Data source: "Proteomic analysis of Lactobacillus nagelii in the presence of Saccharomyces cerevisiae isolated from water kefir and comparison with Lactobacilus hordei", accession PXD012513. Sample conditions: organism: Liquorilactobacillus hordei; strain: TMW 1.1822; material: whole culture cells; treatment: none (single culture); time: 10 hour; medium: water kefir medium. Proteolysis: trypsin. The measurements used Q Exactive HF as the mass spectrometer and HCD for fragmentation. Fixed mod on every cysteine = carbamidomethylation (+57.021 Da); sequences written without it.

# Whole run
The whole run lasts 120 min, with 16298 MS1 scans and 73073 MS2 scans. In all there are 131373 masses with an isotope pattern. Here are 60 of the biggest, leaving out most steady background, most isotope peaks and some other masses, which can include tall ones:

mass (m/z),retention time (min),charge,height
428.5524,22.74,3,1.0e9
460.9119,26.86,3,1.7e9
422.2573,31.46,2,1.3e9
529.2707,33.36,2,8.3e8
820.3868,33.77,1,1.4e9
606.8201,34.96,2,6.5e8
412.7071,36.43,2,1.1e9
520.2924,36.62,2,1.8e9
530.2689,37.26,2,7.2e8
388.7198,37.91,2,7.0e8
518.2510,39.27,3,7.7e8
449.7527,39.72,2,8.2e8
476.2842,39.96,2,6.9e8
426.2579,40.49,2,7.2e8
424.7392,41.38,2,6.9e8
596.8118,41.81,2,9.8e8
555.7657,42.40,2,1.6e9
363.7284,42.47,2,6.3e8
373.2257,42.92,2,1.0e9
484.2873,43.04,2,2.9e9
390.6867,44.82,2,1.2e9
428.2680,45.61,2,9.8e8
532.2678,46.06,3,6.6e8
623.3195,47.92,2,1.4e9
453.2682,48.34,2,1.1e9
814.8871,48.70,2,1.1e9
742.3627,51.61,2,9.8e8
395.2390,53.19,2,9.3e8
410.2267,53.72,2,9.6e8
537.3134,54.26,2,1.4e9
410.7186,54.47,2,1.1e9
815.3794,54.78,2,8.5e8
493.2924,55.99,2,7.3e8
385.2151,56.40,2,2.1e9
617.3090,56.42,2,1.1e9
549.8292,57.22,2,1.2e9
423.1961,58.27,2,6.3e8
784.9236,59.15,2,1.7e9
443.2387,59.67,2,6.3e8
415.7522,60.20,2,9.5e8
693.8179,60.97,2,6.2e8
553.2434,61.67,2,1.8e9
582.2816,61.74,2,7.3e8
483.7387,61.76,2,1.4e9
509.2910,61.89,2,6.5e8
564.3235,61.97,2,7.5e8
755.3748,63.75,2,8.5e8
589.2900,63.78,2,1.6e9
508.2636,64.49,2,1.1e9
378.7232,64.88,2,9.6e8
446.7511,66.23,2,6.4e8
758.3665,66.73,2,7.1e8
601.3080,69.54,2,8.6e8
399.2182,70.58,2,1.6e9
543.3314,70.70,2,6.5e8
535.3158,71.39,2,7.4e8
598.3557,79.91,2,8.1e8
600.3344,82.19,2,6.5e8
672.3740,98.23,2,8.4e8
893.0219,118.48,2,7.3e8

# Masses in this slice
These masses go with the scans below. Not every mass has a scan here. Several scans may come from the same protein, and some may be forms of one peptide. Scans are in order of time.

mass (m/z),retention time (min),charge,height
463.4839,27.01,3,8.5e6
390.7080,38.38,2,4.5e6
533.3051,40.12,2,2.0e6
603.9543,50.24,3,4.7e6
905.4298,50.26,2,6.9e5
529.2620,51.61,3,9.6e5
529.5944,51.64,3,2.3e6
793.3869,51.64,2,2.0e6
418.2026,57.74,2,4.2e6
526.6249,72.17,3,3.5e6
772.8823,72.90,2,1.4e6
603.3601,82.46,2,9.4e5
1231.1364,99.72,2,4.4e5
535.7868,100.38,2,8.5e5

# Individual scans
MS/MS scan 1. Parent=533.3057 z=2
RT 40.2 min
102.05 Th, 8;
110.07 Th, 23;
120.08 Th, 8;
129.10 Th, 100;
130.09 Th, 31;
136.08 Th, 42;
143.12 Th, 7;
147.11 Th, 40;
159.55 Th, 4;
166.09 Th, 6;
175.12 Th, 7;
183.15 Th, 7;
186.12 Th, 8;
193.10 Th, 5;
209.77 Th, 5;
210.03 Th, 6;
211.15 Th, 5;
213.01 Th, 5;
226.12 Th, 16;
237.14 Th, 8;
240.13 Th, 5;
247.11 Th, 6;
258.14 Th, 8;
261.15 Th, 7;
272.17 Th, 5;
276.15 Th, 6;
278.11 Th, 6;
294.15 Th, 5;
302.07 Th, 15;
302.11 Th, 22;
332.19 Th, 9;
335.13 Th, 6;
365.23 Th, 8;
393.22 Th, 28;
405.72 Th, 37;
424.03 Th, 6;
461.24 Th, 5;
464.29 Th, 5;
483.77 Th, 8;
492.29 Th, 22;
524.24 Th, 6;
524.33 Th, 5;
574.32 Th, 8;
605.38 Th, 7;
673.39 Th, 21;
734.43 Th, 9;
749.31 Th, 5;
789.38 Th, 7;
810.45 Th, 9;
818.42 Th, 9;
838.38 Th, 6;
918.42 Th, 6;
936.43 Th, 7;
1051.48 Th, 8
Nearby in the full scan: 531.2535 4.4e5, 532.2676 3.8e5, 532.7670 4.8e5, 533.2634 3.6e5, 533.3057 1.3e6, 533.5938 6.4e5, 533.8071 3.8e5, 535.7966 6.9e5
Rank 1: VGVHVLEANK
Probability correct: 0.99
Source protein: Galactose mutarotase (BSQ49_06265, A0A3S6QPH4, Liquorilactobacillus hordei)
Peak assignments: 102.05 [E immonium], 110.07 [H immonium], 129.10 [a2], 130.09 [y1-NH3], 147.11 [y1], 237.14 [int(VH)], 261.15 [y2], 294.15 [int(GVH)], 332.19 [y3], 365.23 [a4], 393.22 [b4], 405.72 [y7++], 461.24 [y4], 464.29 [a5], 483.77 [y9++], 492.29 [b5], 574.32 [y5], 605.38 [b6], 673.39 [y6], 734.43 [b7], 810.45 [y7]

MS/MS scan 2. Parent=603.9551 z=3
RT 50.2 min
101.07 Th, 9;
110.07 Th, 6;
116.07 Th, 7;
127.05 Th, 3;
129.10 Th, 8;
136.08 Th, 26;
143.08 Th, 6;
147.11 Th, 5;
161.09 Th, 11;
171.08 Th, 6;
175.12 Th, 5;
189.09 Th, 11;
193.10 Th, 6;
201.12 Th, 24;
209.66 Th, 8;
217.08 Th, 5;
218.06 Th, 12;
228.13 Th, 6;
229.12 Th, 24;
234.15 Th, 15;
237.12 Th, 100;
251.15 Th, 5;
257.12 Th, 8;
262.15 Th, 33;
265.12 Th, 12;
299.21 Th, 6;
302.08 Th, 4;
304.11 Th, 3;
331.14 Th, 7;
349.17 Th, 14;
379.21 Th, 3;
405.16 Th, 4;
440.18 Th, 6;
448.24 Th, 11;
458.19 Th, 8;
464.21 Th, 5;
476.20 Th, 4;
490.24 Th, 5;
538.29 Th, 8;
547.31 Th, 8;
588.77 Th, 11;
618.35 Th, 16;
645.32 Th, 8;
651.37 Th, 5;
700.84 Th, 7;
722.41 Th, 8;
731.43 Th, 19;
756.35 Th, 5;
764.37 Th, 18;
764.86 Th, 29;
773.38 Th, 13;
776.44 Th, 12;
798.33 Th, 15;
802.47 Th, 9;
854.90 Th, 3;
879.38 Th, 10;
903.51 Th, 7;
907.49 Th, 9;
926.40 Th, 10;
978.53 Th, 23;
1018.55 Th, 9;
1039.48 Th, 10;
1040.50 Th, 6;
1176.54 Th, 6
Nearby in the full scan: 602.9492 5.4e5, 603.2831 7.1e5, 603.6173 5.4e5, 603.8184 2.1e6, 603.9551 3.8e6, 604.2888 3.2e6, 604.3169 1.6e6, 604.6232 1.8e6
Rank 1: TYQQIHLQGNYSDSR
Probability correct: 0.99
Source protein: Galactose mutarotase (BSQ49_06265, A0A3S6QPH4, Liquorilactobacillus hordei)
Peak assignments: 101.07 [Q immonium], 110.07 [H immonium], 136.08 [Y immonium], 175.12 [y1], 237.12 [a2], 251.15 [int(IH)], 257.12 [int(QQ)], 262.15 [y2], 265.12 [b2], 379.21 [int(QIH)], 464.21 [y4], 588.77 [y10++], 645.32 [y11++], 700.84 [y12-NH3++], 764.37 [y13-H2O++], 764.86 [y13-NH3++], 773.38 [y13++], 798.33 [y7], 854.90 [y14++], 926.40 [y8], 1039.48 [y9], 1176.54 [y10]
Probably co-isolated: VEAGQAIYVEK (2+, m/z 603.82): 147.11 [y1], 229.12 [b2], 538.29 [y4], 651.37 [y5], 722.41 [y6], 907.49 [y8], 978.53 [y9]

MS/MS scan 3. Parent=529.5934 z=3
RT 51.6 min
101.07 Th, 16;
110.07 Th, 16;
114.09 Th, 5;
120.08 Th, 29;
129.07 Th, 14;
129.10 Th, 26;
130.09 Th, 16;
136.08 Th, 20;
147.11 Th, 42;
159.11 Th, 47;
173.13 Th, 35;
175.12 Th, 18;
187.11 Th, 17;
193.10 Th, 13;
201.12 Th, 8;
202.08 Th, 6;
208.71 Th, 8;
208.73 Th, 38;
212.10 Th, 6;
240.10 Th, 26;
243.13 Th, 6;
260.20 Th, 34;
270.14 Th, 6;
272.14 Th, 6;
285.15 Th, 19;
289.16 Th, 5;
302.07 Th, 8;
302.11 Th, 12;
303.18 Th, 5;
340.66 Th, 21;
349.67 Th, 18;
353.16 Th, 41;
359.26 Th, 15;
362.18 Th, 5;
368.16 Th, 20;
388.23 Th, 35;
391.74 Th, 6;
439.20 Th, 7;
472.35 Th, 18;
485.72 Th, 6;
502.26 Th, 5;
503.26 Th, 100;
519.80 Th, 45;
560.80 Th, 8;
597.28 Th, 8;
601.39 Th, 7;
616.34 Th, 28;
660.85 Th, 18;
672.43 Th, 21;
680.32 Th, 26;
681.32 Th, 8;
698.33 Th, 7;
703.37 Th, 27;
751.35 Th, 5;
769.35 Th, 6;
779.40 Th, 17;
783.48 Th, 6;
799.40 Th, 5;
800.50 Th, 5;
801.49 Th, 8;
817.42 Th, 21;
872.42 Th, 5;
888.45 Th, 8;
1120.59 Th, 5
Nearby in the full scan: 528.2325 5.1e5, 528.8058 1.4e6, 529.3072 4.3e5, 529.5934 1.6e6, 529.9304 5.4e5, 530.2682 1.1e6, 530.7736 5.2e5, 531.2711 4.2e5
Rank 1: HSQPFTANSIDVNR as its M+1 isotope
Probability correct: 0.99
Source protein: Galactose mutarotase (BSQ49_06265, A0A3S6QPH4, Liquorilactobacillus hordei)
Peak assignments: 101.07 [Q immonium], 110.07 [H immonium], 120.08 [F immonium], 175.12 [y1], 272.14 [y2-NH3], 289.16 [y2], 340.66 [b6-H2O++], 349.67 [b6++], 353.16 [b3], 388.23 [y3], 485.72 [b9++], 503.26 [y4], 597.28 [b5], 616.34 [y5], 680.32 [b6-H2O], 698.33 [b6], 703.37 [y6], 751.35 [b7-H2O], 769.35 [b7], 799.40 [y7-H2O], 817.42 [y7], 888.45 [y8]

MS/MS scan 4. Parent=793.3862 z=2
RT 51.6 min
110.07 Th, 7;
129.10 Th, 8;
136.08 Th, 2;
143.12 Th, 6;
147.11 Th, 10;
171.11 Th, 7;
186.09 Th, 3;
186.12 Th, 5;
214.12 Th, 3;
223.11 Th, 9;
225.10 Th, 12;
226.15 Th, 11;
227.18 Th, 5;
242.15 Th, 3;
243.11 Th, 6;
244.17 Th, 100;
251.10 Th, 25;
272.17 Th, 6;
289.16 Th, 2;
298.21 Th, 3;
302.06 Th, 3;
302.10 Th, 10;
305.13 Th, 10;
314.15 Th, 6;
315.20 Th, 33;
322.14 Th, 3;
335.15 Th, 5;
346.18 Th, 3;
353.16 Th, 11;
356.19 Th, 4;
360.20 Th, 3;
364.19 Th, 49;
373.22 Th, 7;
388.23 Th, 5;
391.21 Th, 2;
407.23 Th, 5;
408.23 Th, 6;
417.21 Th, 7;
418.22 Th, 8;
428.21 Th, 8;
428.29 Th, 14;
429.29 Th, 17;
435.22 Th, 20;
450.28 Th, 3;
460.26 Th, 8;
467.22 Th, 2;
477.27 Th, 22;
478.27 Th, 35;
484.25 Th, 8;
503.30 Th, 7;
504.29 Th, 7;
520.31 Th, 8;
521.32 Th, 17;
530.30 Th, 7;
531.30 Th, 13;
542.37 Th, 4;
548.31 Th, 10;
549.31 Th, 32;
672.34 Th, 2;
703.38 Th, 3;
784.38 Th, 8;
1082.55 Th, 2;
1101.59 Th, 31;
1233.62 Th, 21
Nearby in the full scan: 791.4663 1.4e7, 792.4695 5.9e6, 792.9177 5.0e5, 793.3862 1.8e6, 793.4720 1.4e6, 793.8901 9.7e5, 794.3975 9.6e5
Rank 1: HSQPFTANSIDVNR
Probability correct: 0.90
Source protein: Galactose mutarotase (BSQ49_06265, A0A3S6QPH4, Liquorilactobacillus hordei)
Peak assignments: 110.07 [H immonium], 225.10 [b2], 289.16 [y2], 335.15 [b3-H2O], 353.16 [b3], 388.23 [y3], 672.34 [y12-H2O++], 703.38 [y6], 784.38 [prec-H2O++], 1233.62 [y11]

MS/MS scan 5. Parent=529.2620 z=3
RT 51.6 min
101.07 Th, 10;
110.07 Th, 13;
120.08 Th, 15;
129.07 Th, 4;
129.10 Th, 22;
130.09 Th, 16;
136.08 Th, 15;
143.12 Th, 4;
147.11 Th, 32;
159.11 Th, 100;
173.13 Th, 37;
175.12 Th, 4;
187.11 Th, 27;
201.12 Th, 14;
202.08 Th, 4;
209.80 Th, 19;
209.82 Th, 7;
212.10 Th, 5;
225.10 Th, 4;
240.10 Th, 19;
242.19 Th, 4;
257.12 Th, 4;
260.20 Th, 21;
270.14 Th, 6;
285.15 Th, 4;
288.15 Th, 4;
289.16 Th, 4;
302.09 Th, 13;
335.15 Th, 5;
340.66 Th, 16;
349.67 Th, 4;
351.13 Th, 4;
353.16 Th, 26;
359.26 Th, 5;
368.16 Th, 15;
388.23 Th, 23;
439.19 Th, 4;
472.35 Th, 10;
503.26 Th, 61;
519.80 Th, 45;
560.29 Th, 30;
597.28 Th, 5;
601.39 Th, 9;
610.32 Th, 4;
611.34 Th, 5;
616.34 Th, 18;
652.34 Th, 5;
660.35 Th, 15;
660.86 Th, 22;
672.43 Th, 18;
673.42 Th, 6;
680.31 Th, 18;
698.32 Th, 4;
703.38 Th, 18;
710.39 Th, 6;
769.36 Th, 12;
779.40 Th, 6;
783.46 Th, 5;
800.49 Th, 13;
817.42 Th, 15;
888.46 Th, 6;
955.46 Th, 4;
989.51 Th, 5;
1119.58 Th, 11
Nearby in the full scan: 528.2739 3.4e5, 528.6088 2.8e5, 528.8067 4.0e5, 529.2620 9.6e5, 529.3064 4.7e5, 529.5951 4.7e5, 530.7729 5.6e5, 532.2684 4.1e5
Same neutral mass as scan 4, at another charge and at about the same time. The peaks in common include scan 4's b2, b3, y2, y3 and y6.
Rank 1: HSQPFTANSIDVNR
Probability correct: 0.99
Source protein: Galactose mutarotase (BSQ49_06265, A0A3S6QPH4, Liquorilactobacillus hordei)
Peak assignments: 101.07 [Q immonium], 110.07 [H immonium], 120.08 [F immonium], 175.12 [y1], 225.10 [b2], 289.16 [y2], 335.15 [b3-H2O], 340.66 [b6-H2O++], 349.67 [b6++], 353.16 [b3], 388.23 [y3], 503.26 [y4], 597.28 [b5], 616.34 [y5], 680.31 [b6-H2O], 698.32 [b6], 703.38 [y6], 769.36 [b7], 817.42 [y7], 888.46 [y8], 989.51 [y9]
Probably co-isolated: QQQAELVLK (2+, m/z 528.81): 147.11 [y1], 257.12 [b2], 260.20 [y2], 359.26 [y3], 472.35 [y4], 601.39 [y5], 672.43 [y6], 800.49 [y7]

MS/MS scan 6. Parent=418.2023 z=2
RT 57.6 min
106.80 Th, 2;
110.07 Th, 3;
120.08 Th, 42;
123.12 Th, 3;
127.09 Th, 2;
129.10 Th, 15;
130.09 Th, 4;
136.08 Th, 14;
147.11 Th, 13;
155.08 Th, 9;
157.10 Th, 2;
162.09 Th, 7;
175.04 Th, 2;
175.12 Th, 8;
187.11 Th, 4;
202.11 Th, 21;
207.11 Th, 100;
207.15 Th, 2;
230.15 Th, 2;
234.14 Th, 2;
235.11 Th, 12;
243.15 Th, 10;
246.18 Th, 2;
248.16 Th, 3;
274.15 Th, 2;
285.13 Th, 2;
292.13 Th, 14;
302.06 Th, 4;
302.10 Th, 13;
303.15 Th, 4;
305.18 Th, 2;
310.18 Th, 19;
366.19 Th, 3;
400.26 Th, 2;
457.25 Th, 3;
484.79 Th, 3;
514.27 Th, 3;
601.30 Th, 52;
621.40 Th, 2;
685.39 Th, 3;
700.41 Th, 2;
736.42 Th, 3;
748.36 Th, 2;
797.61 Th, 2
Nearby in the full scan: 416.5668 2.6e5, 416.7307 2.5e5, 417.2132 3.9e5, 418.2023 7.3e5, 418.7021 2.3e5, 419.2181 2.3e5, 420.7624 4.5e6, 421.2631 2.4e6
Rank 1: SFSGFYK
Probability correct: 0.99
Source protein: Galactose mutarotase (BSQ49_06265, A0A3S6QPH4, Liquorilactobacillus hordei)
Peak assignments: 120.08 [F immonium], 129.10 [y1-H2O], 130.09 [y1-NH3], 136.08 [Y immonium], 147.11 [y1], 207.11 [a2], 235.11 [b2], 292.13 [int(FSG)], 310.18 [y2], 457.25 [y3], 514.27 [y4], 601.30 [y5], 748.36 [y6]

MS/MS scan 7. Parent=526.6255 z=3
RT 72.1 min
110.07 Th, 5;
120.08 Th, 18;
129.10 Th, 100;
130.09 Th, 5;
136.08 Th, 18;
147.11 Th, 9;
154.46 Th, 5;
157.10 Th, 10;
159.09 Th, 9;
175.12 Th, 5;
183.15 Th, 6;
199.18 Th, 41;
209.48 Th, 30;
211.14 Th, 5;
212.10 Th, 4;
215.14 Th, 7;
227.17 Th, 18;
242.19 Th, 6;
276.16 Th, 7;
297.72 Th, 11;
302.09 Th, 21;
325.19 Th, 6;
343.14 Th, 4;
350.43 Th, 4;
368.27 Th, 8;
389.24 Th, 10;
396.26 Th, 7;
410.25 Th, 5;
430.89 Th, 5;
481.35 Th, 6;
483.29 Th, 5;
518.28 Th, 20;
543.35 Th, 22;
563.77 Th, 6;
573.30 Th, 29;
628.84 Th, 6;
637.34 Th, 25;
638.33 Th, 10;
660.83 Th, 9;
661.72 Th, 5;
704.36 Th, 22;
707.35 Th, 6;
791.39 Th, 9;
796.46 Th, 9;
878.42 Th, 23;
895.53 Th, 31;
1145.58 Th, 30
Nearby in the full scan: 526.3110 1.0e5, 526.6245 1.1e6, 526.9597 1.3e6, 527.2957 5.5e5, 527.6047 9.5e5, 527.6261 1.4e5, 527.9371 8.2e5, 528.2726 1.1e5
Rank 1: not identified

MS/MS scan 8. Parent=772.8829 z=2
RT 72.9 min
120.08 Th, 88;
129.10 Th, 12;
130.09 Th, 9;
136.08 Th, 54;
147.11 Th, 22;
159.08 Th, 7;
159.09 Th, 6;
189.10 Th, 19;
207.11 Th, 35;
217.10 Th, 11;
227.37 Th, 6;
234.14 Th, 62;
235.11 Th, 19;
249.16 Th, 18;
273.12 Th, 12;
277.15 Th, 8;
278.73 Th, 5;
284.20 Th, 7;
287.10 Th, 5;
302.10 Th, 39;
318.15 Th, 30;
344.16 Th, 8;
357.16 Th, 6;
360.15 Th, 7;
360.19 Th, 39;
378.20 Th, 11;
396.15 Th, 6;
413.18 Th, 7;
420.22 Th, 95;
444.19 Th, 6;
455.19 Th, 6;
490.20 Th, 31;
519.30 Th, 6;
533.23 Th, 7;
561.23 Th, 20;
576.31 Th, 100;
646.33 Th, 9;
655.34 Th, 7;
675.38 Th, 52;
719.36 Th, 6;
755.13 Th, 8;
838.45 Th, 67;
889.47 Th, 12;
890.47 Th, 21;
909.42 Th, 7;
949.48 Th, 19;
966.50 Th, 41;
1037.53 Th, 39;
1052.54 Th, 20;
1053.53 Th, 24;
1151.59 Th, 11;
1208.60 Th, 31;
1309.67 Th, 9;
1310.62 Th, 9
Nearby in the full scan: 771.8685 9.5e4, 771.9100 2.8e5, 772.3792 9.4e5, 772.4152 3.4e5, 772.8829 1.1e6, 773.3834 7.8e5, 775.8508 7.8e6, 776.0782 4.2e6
Rank 1: FSTGNAQYVGVWSK as its M+1 isotope
Probability correct: 0.99
Source protein: Galactose mutarotase (BSQ49_06265, A0A3S6QPH4, Liquorilactobacillus hordei)
Peak assignments: 120.08 [F immonium], 129.10 [y1-H2O], 130.09 [y1-NH3], 136.08 [Y immonium], 147.11 [y1], 159.08 [int(TG)], 159.09 [W immonium], 207.11 [a2], 217.10 [b2-H2O], 234.14 [y2], 235.11 [b2], 273.12 [int(TGN)], 318.15 [b3-H2O], 344.16 [int(TGNA)], 420.22 [y3], 490.20 [b5-NH3], 519.30 [y4], 561.23 [b6-NH3], 576.31 [y5], 646.33 [y12-H2O++], 655.34 [y12++], 675.38 [y6], 838.45 [y7], 949.48 [y8-NH3], 966.50 [y8], 1037.53 [y9], 1151.59 [y10], 1208.60 [y11], 1309.67 [y12], 1310.62 [b12]

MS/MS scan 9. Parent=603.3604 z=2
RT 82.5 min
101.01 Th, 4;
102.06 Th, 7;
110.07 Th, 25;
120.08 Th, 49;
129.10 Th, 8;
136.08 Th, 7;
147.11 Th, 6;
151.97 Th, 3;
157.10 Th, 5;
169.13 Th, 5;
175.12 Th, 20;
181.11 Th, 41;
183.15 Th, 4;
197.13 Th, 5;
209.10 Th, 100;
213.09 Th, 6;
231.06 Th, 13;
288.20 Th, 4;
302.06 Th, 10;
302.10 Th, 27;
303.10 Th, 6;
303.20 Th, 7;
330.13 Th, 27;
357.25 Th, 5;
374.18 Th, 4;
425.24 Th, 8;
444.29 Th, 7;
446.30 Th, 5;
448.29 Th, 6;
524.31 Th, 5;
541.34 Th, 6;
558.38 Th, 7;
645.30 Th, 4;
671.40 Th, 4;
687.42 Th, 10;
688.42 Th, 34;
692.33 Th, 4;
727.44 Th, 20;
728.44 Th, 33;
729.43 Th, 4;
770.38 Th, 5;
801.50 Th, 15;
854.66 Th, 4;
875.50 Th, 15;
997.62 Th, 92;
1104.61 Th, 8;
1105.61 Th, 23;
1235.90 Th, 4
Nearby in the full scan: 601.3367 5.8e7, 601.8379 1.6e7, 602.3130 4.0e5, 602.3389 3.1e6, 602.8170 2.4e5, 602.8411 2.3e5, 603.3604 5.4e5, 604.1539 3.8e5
Rank 1: HAPVLFPIVGR
Probability correct: 0.99
Source protein: Galactose mutarotase (BSQ49_06265, A0A3S6QPH4, Liquorilactobacillus hordei)
Peak assignments: 110.07 [H immonium], 120.08 [F immonium], 129.10 [int(VG-CO)], 157.10 [int(VG)], 169.13 [int(PV-CO)], 175.12 [y1], 181.11 [a2], 197.13 [int(PV)], 209.10 [b2], 444.29 [y4], 524.31 [y5-NH3], 541.34 [y5], 801.50 [y7], 997.62 [y9]

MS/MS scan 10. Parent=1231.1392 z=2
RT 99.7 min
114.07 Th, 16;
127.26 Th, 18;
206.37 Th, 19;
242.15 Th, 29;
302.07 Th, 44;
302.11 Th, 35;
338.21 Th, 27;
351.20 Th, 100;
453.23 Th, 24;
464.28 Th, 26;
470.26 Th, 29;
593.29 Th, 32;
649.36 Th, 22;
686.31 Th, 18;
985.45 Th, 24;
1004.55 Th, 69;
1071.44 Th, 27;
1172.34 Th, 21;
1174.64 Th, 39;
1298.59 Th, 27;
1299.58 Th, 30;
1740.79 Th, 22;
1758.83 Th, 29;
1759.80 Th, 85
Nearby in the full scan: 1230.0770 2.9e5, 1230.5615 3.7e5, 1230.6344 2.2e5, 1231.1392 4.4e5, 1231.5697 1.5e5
Rank 1: not identified

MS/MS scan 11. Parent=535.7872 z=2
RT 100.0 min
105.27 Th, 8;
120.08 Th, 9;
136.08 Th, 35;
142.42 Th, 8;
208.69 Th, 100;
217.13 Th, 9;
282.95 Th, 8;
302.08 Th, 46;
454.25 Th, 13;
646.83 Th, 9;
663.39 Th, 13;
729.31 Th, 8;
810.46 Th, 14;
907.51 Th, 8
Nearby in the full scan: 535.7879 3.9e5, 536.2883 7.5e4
Rank 1: YPFEFVLR
Probability correct: 0.90
Source protein: Galactose mutarotase (BSQ49_06265, A0A3S6QPH4, Liquorilactobacillus hordei)
Peak assignments: 120.08 [F immonium], 136.08 [Y immonium], 454.25 [y7++], 663.39 [y5], 810.46 [y6], 907.51 [y7]

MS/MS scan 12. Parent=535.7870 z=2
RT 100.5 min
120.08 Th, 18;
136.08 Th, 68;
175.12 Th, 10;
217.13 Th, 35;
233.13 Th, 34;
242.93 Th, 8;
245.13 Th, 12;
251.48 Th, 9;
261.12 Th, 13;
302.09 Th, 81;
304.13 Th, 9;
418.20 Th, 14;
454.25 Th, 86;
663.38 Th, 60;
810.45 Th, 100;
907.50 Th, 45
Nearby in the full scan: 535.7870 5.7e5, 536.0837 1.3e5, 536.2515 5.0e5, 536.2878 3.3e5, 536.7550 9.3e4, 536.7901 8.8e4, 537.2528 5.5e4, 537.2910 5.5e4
Same precursor as scan 11. Shared peaks include scan 11's y5, y6, y7 and y7++.
Rank 1: YPFEFVLR
Probability correct: 0.99
Source protein: Galactose mutarotase (BSQ49_06265, A0A3S6QPH4, Liquorilactobacillus hordei)
Peak assignments: 120.08 [F immonium], 136.08 [Y immonium], 175.12 [y1], 217.13 [int(PF-CO)], 233.13 [a2], 245.13 [int(PF)], 261.12 [b2], 454.25 [y7++], 663.38 [y5], 810.45 [y6], 907.50 [y7]

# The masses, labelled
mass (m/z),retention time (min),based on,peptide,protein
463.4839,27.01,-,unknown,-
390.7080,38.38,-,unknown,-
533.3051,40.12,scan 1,VGVHVLEANK,Galactose mutarotase (A0A3S6QPH4)
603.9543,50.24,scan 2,TYQQIHLQGNYSDSR,Galactose mutarotase (A0A3S6QPH4)
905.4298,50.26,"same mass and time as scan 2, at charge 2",TYQQIHLQGNYSDSR,Galactose mutarotase (A0A3S6QPH4)
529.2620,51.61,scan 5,HSQPFTANSIDVNR,Galactose mutarotase (A0A3S6QPH4)
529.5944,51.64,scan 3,HSQPFTANSIDVNR as its M+1 isotope,Galactose mutarotase (A0A3S6QPH4)
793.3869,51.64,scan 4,HSQPFTANSIDVNR,Galactose mutarotase (A0A3S6QPH4)
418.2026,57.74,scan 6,SFSGFYK,Galactose mutarotase (A0A3S6QPH4)
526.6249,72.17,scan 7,unknown,-
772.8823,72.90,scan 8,FSTGNAQYVGVWSK as its M+1 isotope,Galactose mutarotase (A0A3S6QPH4)
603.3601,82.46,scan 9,HAPVLFPIVGR,Galactose mutarotase (A0A3S6QPH4)
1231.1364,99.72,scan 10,unknown,-
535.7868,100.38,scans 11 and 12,YPFEFVLR,Galactose mutarotase (A0A3S6QPH4)

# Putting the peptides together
- Scans 1, 2, 3, 4, 5, 6, 8, 9, 11 and 12: 7 peptides of Galactose mutarotase (BSQ49_06265, A0A3S6QPH4, Liquorilactobacillus hordei). These scans cover residues 45-55, 105-112, 168-196, 228-241 and 271-287 of its 291 residues.